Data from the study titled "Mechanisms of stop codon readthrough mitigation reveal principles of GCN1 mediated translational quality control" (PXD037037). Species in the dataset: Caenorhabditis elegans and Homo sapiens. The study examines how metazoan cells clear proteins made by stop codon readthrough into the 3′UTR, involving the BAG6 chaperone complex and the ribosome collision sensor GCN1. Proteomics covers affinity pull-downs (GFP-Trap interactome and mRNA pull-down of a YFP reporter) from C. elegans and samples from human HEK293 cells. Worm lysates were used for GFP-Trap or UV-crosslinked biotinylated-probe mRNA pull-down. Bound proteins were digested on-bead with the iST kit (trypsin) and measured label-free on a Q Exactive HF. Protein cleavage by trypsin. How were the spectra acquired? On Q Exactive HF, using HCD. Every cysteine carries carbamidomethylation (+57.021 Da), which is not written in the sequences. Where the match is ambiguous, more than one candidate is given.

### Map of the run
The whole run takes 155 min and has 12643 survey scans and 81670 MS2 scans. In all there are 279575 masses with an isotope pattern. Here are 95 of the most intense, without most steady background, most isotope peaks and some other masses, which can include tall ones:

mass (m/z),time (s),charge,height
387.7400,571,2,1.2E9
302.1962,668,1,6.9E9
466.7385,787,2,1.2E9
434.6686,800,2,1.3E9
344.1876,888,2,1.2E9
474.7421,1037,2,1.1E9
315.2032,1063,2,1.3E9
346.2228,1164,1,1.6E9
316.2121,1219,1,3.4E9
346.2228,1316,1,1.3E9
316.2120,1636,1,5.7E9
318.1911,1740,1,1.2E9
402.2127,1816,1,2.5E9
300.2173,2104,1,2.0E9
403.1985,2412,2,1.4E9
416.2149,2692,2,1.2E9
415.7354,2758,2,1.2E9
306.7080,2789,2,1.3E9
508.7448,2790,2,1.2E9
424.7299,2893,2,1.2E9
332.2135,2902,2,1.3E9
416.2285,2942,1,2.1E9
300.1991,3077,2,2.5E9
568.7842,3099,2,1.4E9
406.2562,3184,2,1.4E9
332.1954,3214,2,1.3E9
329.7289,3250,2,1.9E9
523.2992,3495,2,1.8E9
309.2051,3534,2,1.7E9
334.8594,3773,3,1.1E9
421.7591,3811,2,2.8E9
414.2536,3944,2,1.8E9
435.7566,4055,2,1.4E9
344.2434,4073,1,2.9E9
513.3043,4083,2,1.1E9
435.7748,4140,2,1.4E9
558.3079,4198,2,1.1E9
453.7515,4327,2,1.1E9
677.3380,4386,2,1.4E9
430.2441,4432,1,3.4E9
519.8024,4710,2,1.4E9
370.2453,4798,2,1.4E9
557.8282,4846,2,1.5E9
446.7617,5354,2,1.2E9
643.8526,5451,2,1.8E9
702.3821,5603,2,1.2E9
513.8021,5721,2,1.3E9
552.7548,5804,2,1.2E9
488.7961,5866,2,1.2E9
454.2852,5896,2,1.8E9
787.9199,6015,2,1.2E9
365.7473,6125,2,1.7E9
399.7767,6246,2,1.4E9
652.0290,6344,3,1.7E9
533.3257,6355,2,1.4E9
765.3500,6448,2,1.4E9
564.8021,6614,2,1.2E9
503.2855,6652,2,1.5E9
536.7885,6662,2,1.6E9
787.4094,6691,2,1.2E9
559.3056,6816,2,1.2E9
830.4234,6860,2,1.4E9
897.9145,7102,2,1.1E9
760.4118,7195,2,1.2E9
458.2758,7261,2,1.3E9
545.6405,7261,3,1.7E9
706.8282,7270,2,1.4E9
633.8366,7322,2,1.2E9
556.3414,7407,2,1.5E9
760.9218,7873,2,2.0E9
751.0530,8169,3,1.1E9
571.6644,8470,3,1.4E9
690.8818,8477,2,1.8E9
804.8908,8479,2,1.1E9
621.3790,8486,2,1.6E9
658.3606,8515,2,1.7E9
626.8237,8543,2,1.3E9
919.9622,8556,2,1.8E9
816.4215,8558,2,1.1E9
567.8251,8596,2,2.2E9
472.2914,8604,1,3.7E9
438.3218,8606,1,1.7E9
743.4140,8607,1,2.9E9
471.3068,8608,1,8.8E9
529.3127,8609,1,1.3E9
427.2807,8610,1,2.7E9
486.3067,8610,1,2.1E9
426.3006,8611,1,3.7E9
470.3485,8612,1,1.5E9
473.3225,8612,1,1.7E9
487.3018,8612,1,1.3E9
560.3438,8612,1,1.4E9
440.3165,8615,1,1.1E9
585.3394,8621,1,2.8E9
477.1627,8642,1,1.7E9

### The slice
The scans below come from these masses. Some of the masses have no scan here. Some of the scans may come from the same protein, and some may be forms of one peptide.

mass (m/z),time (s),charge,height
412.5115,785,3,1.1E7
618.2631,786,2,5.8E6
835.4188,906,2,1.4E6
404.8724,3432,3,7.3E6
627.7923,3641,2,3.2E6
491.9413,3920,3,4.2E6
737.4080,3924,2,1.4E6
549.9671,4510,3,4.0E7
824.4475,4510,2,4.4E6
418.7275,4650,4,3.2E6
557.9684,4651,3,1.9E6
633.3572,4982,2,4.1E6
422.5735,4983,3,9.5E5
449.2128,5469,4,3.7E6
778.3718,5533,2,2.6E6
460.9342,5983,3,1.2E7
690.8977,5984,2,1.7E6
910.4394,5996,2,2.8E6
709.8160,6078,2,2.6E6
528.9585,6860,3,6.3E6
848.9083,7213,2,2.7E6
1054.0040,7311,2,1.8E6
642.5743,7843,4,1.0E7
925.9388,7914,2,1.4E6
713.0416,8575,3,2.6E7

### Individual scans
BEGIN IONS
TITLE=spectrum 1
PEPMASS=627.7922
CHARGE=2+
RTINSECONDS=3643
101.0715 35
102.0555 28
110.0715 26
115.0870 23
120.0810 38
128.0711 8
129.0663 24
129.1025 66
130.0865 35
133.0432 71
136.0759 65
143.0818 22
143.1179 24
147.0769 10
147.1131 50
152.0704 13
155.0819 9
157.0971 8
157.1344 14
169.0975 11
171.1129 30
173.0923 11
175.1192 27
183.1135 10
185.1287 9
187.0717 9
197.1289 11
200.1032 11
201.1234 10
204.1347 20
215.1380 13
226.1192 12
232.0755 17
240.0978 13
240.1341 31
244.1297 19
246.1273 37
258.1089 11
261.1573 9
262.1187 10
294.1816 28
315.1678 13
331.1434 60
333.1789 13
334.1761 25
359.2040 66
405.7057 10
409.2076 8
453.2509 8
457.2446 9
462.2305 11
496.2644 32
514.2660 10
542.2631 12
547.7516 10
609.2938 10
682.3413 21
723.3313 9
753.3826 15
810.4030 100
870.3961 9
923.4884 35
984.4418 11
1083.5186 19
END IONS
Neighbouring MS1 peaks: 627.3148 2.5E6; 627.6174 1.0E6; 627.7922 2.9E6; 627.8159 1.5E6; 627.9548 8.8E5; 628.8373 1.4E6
Matches:
- AAQNFNFEEGK | 99%
Source protein: Protein BFR2 (aatf-1, Q9GUM5)
Fragment annotation:
imm(Q) 101.0715
imm(E) 102.0555
a2 115.0870
imm(F) 120.0810
y1-H2O 129.1025
y1-NH3 130.0865
b2 143.0818
y1 147.1131
y2 204.1347
y3-H2O 315.1678
y3 333.1789
y9-H2O 2+ 547.7516
y5 609.2938
y6 723.3313
y7 870.3961
y8 984.4418
Likely co-fragmented peptide: VACIGAWHPSR/2 at m/z 627.32, with b2 171.1129, y1 175.1192, b3 331.1434, y3 359.2040, y4 496.2644, y5 682.3413, y6 753.3826, y7 810.4030, y8 923.4884, y9 1083.5186

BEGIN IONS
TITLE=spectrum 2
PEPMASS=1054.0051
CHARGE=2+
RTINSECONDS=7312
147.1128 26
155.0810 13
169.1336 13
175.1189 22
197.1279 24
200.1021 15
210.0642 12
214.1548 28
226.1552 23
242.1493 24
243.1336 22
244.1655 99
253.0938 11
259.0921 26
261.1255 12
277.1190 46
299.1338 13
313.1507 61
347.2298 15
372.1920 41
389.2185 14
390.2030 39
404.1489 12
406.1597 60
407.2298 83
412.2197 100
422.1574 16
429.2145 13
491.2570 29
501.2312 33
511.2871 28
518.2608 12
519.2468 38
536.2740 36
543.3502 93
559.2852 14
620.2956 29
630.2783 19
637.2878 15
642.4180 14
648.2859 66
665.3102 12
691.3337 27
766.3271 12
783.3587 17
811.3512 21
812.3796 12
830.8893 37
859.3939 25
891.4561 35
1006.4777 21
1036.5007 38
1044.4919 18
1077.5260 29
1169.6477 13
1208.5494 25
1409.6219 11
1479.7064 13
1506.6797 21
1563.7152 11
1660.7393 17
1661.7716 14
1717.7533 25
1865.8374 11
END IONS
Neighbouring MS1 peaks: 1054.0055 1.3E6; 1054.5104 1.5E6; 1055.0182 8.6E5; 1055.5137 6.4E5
Matches:
- QLFGPGPSNMADSIAETQSR as its M+1 isotope | 99%
Source protein: Alanine--glyoxylate aminotransferase (agxt-1, Q94055)
Fragment annotation:
y1 175.1189
a2 214.1548
b2 242.1493
internal PSN 299.1338
b3-NH3 372.1920
b3 389.2185
y3 390.2030
b4-NH3 429.2145
y4 491.2570
y5 620.2956
y6 691.3337
y16 2+ 830.8893
y17 2+ 859.3939
y8 891.4561
y9 1006.4777
precursor-H2O 2+ 1044.4919
y10 1077.5260
y11 1208.5494
y13 1409.6219
y14 1506.6797
y15 1563.7152
y16 1660.7393
y17 1717.7533

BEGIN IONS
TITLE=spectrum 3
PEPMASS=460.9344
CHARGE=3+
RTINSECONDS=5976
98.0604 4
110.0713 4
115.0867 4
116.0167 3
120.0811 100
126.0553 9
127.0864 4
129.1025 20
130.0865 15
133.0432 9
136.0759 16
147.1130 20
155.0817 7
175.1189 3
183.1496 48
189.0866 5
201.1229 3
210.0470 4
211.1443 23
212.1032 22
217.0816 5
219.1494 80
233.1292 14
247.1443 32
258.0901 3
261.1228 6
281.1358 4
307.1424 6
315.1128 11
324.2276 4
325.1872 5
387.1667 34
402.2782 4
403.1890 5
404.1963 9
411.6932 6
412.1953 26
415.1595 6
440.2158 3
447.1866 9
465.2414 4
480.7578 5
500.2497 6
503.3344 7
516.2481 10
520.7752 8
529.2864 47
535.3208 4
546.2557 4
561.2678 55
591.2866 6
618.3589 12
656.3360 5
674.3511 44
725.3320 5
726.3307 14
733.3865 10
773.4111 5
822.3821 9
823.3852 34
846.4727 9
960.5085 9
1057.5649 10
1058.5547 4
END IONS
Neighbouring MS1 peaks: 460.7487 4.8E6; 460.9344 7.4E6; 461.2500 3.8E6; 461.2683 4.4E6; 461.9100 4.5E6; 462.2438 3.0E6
Matches:
- LPLPNLDDTVRK | 99%
Source protein: carnitine O-palmitoyltransferase (cpt-1, Q9U2F2)
Fragment annotation:
y1-H2O 129.1025
y1-NH3 130.0865
y1 147.1130
a2 183.1496
b2 211.1443
b3 324.2276
internal LPN 325.1872
y3 402.2782
internal PNLD 440.2158
y8 2+ 480.7578
y4 503.3344
y9-NH3 2+ 520.7752
y9 2+ 529.2864
b5 535.3208
y5 618.3589
y6 733.3865
y7 846.4727
y8 960.5085
y9 1057.5649

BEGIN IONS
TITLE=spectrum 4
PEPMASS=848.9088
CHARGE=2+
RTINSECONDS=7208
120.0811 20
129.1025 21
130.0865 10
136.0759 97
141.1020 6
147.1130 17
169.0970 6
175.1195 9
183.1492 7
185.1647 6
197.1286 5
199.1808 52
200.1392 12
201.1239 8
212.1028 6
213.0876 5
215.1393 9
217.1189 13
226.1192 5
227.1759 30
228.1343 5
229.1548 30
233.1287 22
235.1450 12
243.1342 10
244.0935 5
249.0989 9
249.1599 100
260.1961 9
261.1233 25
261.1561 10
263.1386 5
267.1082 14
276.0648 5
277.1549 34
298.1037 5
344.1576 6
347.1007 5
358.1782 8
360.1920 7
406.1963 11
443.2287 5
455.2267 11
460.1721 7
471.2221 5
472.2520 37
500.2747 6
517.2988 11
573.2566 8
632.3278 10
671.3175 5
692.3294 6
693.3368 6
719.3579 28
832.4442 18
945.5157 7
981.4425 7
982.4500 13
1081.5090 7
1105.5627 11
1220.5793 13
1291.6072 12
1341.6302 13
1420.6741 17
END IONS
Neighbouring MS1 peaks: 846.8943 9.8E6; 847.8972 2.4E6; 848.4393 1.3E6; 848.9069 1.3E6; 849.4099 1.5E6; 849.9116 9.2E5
Matches:
- YIEADCLLSDQELK | 99%
Source protein: diacylglycerol cholinephosphotransferase (cept-1, G5EC09)
Fragment annotation:
y1-H2O 129.1025
y1-NH3 130.0865
imm(Y) 136.0759
y1 147.1130
internal LL-CO 199.1808
internal LS 201.1239
internal IE-CO 215.1393
internal LL 227.1759
internal IE 243.1342
internal DQ 244.0935
a2 249.1599
y2 260.1961
internal DC 276.0648
b2 277.1549
internal ADC 347.1007
b3 406.1963
y4-NH3 500.2747
y4 517.2988
y5 632.3278
y6 719.3579
y7 832.4442
y8 945.5157
y9 1105.5627
y10 1220.5793
y11 1291.6072
y12 1420.6741

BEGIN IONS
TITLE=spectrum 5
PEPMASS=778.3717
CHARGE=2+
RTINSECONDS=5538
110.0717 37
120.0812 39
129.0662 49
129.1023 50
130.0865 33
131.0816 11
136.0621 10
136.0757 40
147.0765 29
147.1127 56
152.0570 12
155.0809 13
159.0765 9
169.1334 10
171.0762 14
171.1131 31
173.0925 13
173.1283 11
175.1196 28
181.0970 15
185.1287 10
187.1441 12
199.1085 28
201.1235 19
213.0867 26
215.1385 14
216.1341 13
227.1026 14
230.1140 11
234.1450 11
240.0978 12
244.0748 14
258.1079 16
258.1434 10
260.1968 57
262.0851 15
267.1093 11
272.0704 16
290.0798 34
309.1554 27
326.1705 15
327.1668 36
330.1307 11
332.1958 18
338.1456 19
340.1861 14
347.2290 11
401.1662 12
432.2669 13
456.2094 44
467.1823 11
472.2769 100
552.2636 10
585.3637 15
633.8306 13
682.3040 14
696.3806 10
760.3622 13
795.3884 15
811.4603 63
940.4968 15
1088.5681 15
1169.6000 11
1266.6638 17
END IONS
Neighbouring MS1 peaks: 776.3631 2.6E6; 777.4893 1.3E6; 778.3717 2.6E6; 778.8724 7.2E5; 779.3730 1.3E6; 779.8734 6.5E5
Matches:
- ECPTQEPEIPDIK | 99%
Source protein: Delta(5) fatty acid desaturase fat-4 (fat-4, G5EG11)
Fragment annotation:
y1-H2O 129.1023
y1-NH3 130.0865
y1 147.1127
y2 260.1968
a2 262.0851
b2-H2O 272.0704
b2 290.0798
internal PTQ-H2O 309.1554
internal IPD 326.1705
internal PTQ 327.1668
internal PEI 340.1861
internal PTQE 456.2094
y4 472.2769
internal PEIPD 552.2636
y5 585.3637
y11 2+ 633.8306
internal PTQEPE 682.3040
y7 811.4603
y8 940.4968
y10 1169.6000
y11 1266.6638

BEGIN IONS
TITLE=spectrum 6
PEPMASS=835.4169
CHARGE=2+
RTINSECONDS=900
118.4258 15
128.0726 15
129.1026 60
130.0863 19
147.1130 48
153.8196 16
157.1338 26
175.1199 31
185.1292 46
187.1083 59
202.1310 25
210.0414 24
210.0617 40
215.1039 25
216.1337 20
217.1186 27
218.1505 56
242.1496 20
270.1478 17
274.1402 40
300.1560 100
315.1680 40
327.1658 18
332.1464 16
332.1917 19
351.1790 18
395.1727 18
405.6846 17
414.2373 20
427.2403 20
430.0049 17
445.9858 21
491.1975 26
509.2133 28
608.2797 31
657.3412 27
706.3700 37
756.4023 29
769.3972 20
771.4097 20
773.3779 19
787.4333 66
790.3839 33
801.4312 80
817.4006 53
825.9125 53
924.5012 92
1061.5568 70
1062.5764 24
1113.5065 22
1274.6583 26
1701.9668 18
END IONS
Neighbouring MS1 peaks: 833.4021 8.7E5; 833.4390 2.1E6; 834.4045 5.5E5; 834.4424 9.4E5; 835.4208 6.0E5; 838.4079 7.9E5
Matches:
- EQHNVHHAATNVVGR as its M+1 isotope | 90%
Source protein: Delta(5) fatty acid desaturase fat-4 (fat-4, G5EG11)
Fragment annotation:
y1 175.1199
internal TNV 315.1680
internal HNV 351.1790
b3 395.1727
internal TNVV 414.2373
b4-H2O 491.1975
b4 509.2133
b5 608.2797
y13 2+ 706.3700
y8 787.4333
precursor-H2O 2+ 825.9125
y9 924.5012
y10 1061.5568
y12 1274.6583

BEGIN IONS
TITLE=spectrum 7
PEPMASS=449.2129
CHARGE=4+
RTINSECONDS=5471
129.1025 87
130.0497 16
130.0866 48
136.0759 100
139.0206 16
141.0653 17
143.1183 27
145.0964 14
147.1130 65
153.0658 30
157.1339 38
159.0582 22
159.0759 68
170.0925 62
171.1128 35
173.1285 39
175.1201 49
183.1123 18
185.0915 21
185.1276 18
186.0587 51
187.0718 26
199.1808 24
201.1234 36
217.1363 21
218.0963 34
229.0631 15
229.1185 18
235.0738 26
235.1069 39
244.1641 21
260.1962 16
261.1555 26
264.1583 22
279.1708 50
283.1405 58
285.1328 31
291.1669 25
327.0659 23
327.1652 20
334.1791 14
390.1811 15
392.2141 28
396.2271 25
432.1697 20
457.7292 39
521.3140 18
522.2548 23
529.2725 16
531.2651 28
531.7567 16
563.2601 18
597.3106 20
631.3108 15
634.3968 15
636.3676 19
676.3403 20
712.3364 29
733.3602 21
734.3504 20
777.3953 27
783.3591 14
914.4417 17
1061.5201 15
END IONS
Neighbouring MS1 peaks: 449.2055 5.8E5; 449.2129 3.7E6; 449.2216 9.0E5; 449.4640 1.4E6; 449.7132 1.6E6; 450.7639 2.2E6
Matches:
- NMDATTVFHTFHTGSK | 99%
Source protein: Delta(5) fatty acid desaturase fat-4 (fat-4, G5EG11)
Fragment annotation:
y1-H2O 129.1025
y1-NH3 130.0866
y1 147.1130
a2 218.0963
b2-NH3 229.0631
y3 291.1669
y4 392.2141
y8 2+ 457.7292
y9-H2O 2+ 522.2548
y5 529.2725
y9 2+ 531.2651
y6 676.3403
y7 777.3953
y8 914.4417
y9 1061.5201

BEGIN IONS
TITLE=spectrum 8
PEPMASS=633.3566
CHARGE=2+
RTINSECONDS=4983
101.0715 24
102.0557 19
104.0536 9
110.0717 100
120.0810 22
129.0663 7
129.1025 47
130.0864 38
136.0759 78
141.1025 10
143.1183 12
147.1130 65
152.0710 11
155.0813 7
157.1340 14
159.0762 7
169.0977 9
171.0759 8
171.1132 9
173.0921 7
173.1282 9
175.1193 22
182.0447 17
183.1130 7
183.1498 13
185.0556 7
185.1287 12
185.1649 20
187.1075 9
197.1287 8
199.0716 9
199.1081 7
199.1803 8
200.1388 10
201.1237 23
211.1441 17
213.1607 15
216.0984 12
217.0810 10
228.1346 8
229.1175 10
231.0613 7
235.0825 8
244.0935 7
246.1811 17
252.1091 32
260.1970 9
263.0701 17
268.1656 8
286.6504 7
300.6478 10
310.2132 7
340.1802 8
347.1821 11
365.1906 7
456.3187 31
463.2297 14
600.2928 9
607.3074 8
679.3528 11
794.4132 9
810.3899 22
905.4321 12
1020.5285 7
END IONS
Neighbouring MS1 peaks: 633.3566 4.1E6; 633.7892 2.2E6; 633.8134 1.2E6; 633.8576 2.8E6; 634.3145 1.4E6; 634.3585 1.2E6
Matches:
- HNLNTVMPLVK | 99%
Source protein: Delta(5) fatty acid desaturase fat-4 (fat-4, G5EG11)
Fragment annotation:
imm(M) 104.0536
imm(H) 110.0717
y1-H2O 129.1025
y1-NH3 130.0864
y1 147.1130
b2-NH3 235.0825
y2 246.1811
b2 252.1091
internal PLV 310.2132
b6 2+ 340.1802
b3-H2O 347.1821
b3 365.1906
y4 456.3187
b6 679.3528
b7 810.3899
b9 1020.5285

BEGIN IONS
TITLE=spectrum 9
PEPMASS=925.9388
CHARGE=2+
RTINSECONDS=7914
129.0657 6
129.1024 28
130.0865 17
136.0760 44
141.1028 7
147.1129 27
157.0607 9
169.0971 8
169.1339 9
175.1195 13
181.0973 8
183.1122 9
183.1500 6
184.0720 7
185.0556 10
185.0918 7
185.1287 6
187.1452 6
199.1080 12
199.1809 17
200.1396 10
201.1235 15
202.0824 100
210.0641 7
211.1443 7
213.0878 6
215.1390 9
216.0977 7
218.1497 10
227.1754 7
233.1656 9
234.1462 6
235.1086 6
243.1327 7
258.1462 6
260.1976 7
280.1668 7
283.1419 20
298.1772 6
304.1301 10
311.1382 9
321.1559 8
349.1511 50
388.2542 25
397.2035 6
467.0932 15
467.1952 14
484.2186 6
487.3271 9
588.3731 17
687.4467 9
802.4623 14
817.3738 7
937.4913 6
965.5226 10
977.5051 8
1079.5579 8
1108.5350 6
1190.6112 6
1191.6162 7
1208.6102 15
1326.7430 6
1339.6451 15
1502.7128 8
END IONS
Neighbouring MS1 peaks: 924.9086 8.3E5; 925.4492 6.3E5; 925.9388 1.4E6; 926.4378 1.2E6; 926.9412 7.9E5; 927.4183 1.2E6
Matches:
- SNFYMENYDVTVGLAK | 99%
Source protein: Monoglyceride lipase faah-4 (faah-4, Q9U217)
Fragment annotation:
y1-H2O 129.1024
y1-NH3 130.0865
imm(Y) 136.0760
y1 147.1129
b2-H2O 184.0720
b2-NH3 185.0556
internal LA 185.1287
y2-H2O 200.1396
y2-NH3 201.1235
b2 202.0824
y2 218.1497
internal TVG 258.1462
internal FY-CO 283.1419
internal FY 311.1382
a3 321.1559
b3 349.1511
y4 388.2542
y5 487.3271
y6 588.3731
y7 687.4467
y8 802.4623
y9 965.5226
y10 1079.5579
y11-H2O 1190.6112
y11-H2O 13C 1191.6162
y11 1208.6102
y12 1339.6451
y13 1502.7128

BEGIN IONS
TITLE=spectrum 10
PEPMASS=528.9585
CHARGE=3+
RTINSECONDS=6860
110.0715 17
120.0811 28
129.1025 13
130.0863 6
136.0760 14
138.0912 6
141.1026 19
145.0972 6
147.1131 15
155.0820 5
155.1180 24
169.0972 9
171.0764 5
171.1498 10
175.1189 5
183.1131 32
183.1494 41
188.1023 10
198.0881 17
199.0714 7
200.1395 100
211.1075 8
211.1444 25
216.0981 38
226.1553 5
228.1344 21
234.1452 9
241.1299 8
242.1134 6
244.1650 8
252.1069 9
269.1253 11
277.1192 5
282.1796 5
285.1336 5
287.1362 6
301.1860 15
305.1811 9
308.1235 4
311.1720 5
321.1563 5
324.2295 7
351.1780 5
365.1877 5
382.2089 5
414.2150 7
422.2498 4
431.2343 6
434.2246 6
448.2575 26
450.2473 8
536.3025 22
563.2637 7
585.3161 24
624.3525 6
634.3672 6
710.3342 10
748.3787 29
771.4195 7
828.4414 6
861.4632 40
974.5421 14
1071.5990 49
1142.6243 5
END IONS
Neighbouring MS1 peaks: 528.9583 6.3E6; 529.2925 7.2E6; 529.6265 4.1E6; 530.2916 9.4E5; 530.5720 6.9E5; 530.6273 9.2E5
Matches:
- NLNTAPILYHFGPK | 99%
Source protein: Probable dolichyl-diphosphooligosaccharide--protein glycosyltransferase subunit 3 (ZK686.3, P34669)
Fragment annotation:
imm(H) 110.0715
imm(F) 120.0811
y1-H2O 129.1025
y1-NH3 130.0863
imm(Y) 136.0760
internal AP-CO 141.1026
y1 147.1131
internal GP 155.0820
internal AP 169.0972
internal PI-CO 183.1494
internal NT-CO 188.1023
internal NT-H2O 198.0881
a2 200.1395
b2-NH3 211.1075
internal PI 211.1444
internal NT 216.0981
y2-H2O 226.1553
b2 228.1344
y2 244.1650
internal NTA-H2O 269.1253
internal API 282.1796
internal HF 285.1336
internal NTA 287.1362
y3 301.1860
internal PIL 324.2295
internal LYH 414.2150
y7 2+ 431.2343
y4 448.2575
y9 2+ 536.3025
y5 585.3161
internal PILYH 624.3525
y6 748.3787
internal PILYHF 771.4195
y7 861.4632
y8 974.5421
y9 1071.5990
y10 1142.6243

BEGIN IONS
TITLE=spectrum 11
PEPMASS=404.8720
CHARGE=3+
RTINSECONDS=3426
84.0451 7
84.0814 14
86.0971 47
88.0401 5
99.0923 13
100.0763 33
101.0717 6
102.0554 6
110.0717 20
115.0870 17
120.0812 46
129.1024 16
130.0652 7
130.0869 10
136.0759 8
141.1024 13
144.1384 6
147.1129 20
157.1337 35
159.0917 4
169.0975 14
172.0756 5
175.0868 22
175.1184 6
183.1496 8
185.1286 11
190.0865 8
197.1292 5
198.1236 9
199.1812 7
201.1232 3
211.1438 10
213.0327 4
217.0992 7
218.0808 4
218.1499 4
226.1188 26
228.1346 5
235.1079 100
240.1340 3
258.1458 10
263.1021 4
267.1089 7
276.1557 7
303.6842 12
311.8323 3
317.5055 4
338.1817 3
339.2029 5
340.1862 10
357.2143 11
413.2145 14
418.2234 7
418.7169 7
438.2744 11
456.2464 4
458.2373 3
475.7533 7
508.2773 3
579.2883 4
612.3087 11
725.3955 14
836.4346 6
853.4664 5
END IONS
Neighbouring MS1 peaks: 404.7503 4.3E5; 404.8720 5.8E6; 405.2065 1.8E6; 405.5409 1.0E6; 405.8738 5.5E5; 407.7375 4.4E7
Matches:
- DFPQLAQHEK | 99%
Source protein: NADH dehydrogenase [ubiquinone] 1 beta subcomplex subunit 3 (ndub-3, Q18095)
Fragment annotation:
imm(E-H2O) 84.0451
imm(K-NH3) 84.0814
imm(L/I) 86.0971
a1 88.0401
imm(Q) 101.0717
imm(E) 102.0554
imm(H) 110.0717
imm(F) 120.0812
y1-H2O 129.1024
y1-NH3 130.0869
y1 147.1129
internal LA-CO 157.1337
internal LA 185.1286
internal PQ-CO 198.1236
internal PQ 226.1188
a2 235.1079
y2-H2O 258.1458
b2 263.1021
internal HE 267.1089
y2 276.1557
y8 3+ 317.5055
internal PQL 339.2029
y3 413.2145
y7-H2O 2+ 418.2234
y7-NH3 2+ 418.7169
y8 2+ 475.7533
y5 612.3087
y6 725.3955
y7-NH3 836.4346

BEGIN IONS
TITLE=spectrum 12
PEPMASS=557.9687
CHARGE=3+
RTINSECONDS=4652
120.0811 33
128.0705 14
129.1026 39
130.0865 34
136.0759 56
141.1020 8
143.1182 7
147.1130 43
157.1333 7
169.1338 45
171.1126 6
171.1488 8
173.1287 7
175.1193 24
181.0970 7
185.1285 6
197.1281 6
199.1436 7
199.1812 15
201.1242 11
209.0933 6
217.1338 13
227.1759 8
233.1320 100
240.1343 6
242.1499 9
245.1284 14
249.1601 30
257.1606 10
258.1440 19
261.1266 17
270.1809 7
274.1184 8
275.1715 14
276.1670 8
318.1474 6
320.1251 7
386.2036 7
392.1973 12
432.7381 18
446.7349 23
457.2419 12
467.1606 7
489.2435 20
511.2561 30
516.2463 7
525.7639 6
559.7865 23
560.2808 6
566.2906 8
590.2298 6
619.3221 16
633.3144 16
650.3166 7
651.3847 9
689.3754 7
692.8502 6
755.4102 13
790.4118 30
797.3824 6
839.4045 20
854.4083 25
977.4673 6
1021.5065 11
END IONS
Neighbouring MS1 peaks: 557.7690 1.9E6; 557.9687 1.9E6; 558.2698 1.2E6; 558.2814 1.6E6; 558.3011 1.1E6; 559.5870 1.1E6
Matches:
- VLREQEHEPFFIK | 99%
Source protein: Delta(5) fatty acid desaturase fat-4 (fat-4, G5EG11)
Fragment annotation:
imm(F) 120.0811
y1-H2O 129.1026
y1-NH3 130.0865
y1 147.1130
internal PFF 392.1973
b7 2+ 446.7349
b8 2+ 511.2561
b9 2+ 559.7865
b10 2+ 633.3144
y5 651.3847
b6 755.4102
b8 1021.5065
Likely co-fragmented peptide: M(ox)IGFDM(ox)IQK/2 at m/z 557.77, with b2 261.1266, y2 275.1715, b3 318.1474, y5 650.3166, y6 797.3824, y7 854.4083

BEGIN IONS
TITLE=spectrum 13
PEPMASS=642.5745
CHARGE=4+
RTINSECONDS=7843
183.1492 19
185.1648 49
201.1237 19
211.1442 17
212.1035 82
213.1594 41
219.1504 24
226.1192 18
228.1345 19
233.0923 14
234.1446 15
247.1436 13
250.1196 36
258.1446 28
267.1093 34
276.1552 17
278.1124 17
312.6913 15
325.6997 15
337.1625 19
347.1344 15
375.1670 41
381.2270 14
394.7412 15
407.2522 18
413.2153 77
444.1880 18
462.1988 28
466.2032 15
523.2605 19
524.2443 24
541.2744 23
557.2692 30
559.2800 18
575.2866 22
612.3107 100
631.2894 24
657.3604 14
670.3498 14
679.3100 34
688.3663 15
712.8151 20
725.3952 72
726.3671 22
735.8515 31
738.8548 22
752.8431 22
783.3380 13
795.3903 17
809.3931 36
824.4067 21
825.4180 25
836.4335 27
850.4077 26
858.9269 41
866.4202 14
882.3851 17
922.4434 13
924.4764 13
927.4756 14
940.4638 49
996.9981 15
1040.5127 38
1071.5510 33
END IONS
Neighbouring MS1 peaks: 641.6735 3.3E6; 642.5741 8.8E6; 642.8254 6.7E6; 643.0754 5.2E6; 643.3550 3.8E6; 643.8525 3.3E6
Compared with scan 11, this peptide measures about 1354.67 Da heavier. Recurring here: that scan's y2, y3, y5 and y6.
Matches:
- IPNYSIYSNFRDFPQLAQHEK | 99%
Source protein: NADH dehydrogenase [ubiquinone] 1 beta subcomplex subunit 3 (ndub-3, Q18095)
Fragment annotation:
a2 183.1492
internal SI 201.1237
b2 211.1442
internal PN 212.1035
internal PQ 226.1192
internal NY-CO 250.1196
y2-H2O 258.1446
internal HE 267.1093
y2 276.1552
internal NY 278.1124
internal AQH 337.1625
internal PNY 375.1670
y3 413.2153
internal PNYS 462.1988
internal AQHE 466.2032
y4-H2O 523.2605
y4-NH3 524.2443
y4 541.2744
b5-H2O 557.2692
b5 575.2866
y5 612.3107
b6-H2O 670.3498
b6 688.3663
y6 725.3952
b12 2+ 735.8515
b13 2+ 809.3931
y7-NH3 836.4335
y14-NH3 2+ 850.4077
y14 2+ 858.9269
y15 2+ 940.4638
y16 2+ 996.9981
y17 2+ 1040.5127

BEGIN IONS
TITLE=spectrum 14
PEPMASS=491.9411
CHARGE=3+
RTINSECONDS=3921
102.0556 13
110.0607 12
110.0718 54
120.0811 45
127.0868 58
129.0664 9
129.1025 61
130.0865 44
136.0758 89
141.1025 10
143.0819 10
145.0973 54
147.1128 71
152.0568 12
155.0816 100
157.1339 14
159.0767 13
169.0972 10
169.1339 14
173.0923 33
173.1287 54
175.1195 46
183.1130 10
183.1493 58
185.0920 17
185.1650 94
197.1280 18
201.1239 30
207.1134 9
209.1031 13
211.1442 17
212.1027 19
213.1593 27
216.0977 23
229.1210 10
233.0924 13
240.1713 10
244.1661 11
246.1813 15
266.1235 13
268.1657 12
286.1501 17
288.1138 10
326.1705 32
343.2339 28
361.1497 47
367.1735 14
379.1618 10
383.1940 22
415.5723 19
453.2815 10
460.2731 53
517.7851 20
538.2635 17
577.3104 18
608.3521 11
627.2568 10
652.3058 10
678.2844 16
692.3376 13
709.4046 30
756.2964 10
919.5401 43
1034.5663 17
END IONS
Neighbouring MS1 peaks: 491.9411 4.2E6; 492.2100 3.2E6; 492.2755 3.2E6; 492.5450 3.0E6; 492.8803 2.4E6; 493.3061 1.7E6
Matches:
- ATGPIDPITHQPVK | 99%
Source protein: DNA-directed RNA polymerase I subunit RPA2 homolog (rpoa-2, Q27493)
Fragment annotation:
imm(H) 110.0718
y1-H2O 129.1025
y1-NH3 130.0865
a2 145.0973
y1 147.1128
b2-H2O 155.0816
b2 173.0923
b3-H2O 212.1027
y2 246.1813
internal GPI 268.1657
internal PID 326.1705
y3 343.2339
internal THQ 367.1735
internal GPID 383.1940
y11 3+ 415.5723
y4-H2O 453.2815
y8 2+ 460.2731
y9 2+ 517.7851
internal PITHQ 577.3104
y5 608.3521
y6 709.4046
y8 919.5401
y9 1034.5663

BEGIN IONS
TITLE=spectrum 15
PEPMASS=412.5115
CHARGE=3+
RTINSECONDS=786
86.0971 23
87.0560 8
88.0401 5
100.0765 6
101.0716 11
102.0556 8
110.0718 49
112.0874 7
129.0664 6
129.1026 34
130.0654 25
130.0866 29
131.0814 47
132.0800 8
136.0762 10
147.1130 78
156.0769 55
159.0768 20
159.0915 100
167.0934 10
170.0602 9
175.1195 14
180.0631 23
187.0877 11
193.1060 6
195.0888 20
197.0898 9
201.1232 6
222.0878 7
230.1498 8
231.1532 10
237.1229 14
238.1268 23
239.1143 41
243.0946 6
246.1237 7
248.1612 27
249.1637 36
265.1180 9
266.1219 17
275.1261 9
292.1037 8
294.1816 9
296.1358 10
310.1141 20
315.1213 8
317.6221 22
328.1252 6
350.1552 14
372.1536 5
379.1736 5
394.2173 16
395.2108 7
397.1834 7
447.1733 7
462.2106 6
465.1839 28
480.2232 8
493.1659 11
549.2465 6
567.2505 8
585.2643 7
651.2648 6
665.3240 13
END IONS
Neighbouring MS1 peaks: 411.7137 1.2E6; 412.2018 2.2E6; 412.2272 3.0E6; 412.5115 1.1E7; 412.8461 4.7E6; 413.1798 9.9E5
Matches:
- THGTTSWDGHH | 99%
Source protein: NADH dehydrogenase [ubiquinone] 1 beta subcomplex subunit 3 (ndub-3, Q18095)
Fragment annotation:
imm(D) 88.0401
imm(H) 110.0718
y1 156.0769
imm(W) 159.0915
b2 239.1143
y2-H2O 275.1261
b3 296.1358
internal DGH 310.1141
y3 350.1552
b4-H2O 379.1736
b4 397.1834
y4-H2O 447.1733
y4 465.1839
b5-H2O 480.2232
b6-H2O 567.2505
b6 585.2643
y5 651.2648

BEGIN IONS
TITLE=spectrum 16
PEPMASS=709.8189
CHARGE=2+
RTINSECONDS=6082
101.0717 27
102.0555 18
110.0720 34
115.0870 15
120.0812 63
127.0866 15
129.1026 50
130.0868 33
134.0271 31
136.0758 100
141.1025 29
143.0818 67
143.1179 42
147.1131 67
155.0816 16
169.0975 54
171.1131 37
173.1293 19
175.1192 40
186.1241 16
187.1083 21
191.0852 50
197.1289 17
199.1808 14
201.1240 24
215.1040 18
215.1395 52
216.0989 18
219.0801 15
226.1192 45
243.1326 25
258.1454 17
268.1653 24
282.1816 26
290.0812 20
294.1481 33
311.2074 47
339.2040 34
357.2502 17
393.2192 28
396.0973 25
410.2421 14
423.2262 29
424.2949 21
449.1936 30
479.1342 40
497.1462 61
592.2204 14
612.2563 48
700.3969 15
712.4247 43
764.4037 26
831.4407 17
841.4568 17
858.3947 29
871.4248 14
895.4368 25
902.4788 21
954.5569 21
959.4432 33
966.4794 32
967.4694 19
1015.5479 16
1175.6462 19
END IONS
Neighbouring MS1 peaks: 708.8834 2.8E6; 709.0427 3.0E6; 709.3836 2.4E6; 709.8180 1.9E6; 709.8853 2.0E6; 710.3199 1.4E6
Matches:
- SMNNTDFSVFEK | 90%
Source protein: Protein BFR2 (aatf-1, Q9GUM5)
Fragment annotation:
imm(E) 102.0555
imm(F) 120.0812
y1-H2O 129.1026
y1-NH3 130.0868
y1 147.1131
a2 191.0852
b2 219.0801
y2-H2O 258.1454
y3 423.2262
y7 871.4248

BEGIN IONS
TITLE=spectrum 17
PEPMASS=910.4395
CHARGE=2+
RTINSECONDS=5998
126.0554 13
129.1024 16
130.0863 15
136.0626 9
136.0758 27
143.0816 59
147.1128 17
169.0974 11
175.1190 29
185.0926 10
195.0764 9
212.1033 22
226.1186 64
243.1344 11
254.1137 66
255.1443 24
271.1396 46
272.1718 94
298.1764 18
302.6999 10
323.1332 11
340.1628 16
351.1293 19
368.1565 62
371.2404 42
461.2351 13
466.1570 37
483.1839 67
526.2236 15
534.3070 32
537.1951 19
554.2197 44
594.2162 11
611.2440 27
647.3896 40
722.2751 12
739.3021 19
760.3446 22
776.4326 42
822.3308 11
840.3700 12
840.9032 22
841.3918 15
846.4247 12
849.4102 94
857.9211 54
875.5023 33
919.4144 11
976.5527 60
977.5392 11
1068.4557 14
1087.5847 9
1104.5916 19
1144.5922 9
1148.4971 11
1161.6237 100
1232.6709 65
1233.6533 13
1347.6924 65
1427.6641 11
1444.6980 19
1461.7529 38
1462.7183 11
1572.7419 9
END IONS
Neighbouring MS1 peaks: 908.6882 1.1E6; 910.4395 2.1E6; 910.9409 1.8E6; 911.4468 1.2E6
Matches: unknown

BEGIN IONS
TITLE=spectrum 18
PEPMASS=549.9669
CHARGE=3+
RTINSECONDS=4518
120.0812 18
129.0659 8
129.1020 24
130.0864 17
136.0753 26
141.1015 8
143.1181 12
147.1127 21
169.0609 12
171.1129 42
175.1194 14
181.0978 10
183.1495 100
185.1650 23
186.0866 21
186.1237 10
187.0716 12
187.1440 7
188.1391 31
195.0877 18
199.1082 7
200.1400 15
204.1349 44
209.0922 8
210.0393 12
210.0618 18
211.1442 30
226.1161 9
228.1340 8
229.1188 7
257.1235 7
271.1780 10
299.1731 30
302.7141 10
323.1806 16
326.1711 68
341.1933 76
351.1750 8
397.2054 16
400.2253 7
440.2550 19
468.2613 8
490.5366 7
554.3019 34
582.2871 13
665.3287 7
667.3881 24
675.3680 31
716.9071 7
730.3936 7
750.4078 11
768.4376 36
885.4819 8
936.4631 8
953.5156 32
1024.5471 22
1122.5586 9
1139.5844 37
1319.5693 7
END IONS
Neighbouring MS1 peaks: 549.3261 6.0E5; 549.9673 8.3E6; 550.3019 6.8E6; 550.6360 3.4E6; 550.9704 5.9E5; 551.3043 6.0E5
Matches:
- LGQPLDAGQTLNVHGK | 99%
Source protein: Galectin (lec-4, Q18625)
Fragment annotation:
internal AG 129.0659
y1-H2O 129.1020
y1-NH3 130.0864
a2 143.1181
y1 147.1127
b2 171.1129
internal PL-CO 183.1495
internal GQ 186.0866
y2-H2O 186.1237
internal DA 187.0716
internal HG 195.0877
internal LN-CO 200.1400
y2 204.1349
internal PL 211.1442
internal LN 228.1340
internal LD 229.1188
internal AGQ 257.1235
a3 271.1780
b3 299.1731
y3-H2O 323.1806
internal PLD 326.1711
y3 341.1933
internal NVH 351.1750
internal PLDA 397.2054
y4 440.2550
y9-H2O 2+ 468.2613
y5 554.3019
internal PLDAGQ 582.2871
y6 667.3881
y13 2+ 675.3680
y14-H2O 2+ 730.3936
y7 768.4376
y9 953.5156
y10 1024.5471
y11-NH3 1122.5586
y11 1139.5844

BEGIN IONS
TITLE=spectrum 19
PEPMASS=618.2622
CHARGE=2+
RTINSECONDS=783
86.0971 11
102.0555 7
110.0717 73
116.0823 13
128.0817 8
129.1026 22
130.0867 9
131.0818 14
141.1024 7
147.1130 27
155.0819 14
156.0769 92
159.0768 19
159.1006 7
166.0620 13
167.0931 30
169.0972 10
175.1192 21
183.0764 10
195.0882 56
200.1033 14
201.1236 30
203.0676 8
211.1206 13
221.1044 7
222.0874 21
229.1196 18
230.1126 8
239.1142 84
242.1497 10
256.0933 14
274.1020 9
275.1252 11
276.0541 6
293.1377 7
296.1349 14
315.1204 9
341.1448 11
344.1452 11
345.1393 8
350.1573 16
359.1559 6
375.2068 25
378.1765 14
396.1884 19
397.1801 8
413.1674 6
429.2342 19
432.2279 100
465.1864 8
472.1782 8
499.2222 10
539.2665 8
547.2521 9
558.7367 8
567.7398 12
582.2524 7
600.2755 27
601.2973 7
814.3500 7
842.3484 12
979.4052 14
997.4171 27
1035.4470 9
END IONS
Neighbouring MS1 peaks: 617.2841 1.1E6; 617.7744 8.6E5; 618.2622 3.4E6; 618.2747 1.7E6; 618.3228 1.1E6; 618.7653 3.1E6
Same neutral mass as scan 15, at another charge and at about the same time. Recurring here: scan 15's b2, b3, b4, y1, y3 and y4.
Matches:
- THGTTSWDGHH | 99%
Source protein: NADH dehydrogenase [ubiquinone] 1 beta subcomplex subunit 3 (ndub-3, Q18095)
Fragment annotation:
imm(H) 110.0717
y1 156.0769
a2 211.1206
b2-H2O 221.1044
b2 239.1142
y2-H2O 275.1252
y2 293.1377
b3 296.1349
y3 350.1573
b4 397.1801
y4 465.1864
y10-H2O 2+ 558.7367
y10 2+ 567.7398
y9-H2O 979.4052
y9 997.4171

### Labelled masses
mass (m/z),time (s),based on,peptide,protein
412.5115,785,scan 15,THGTTSWDGHH,ndub-3
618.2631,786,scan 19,THGTTSWDGHH,ndub-3
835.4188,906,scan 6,EQHNVHHAATNVVGR as its M+1 isotope,fat-4
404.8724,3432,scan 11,DFPQLAQHEK,ndub-3
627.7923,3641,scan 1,AAQNFNFEEGK,aatf-1
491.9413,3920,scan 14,ATGPIDPITHQPVK,rpoa-2
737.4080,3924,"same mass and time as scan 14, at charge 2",ATGPIDPITHQPVK,rpoa-2
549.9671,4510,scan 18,LGQPLDAGQTLNVHGK,lec-4
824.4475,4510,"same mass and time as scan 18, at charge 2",LGQPLDAGQTLNVHGK,lec-4
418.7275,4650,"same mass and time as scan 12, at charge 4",VLREQEHEPFFIK,fat-4
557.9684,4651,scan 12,VLREQEHEPFFIK,fat-4
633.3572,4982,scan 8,HNLNTVMPLVK,fat-4
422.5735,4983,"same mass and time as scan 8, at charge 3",HNLNTVMPLVK,fat-4
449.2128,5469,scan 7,NMDATTVFHTFHTGSK,fat-4
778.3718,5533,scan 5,ECPTQEPEIPDIK,fat-4
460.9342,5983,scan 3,LPLPNLDDTVRK,cpt-1
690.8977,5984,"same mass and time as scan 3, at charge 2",LPLPNLDDTVRK,cpt-1
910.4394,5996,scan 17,unknown,-
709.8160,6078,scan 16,SMNNTDFSVFEK,aatf-1
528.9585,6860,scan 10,NLNTAPILYHFGPK,ZK686.3
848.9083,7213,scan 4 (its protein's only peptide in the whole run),YIEADCLLSDQELK,cept-1 (rests on one peptide)
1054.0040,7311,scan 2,QLFGPGPSNMADSIAETQSR as its M+1 isotope,agxt-1
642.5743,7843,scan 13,IPNYSIYSNFRDFPQLAQHEK,ndub-3
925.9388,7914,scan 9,SNFYMENYDVTVGLAK,faah-4
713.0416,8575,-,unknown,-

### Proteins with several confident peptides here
- Scans 1 and 16: 2 peptides of Protein BFR2 (aatf-1, Q9GUM5). These scans cover residues 44-54 and 312-323 of its 463 residues.
- Scans 5, 6, 7, 8 and 12: 5 peptides of Delta(5) fatty acid desaturase fat-4 (fat-4, G5EG11). These scans cover residues 2-14, 41-56, 68-80, 206-220 and 396-406 of its 447 residues.
- Scans 11, 13, 15 and 19: 3 peptides of NADH dehydrogenase [ubiquinone] 1 beta subcomplex subunit 3 (ndub-3, Q18095). These scans cover residues 11-31 and 93-103 of its 103 residues.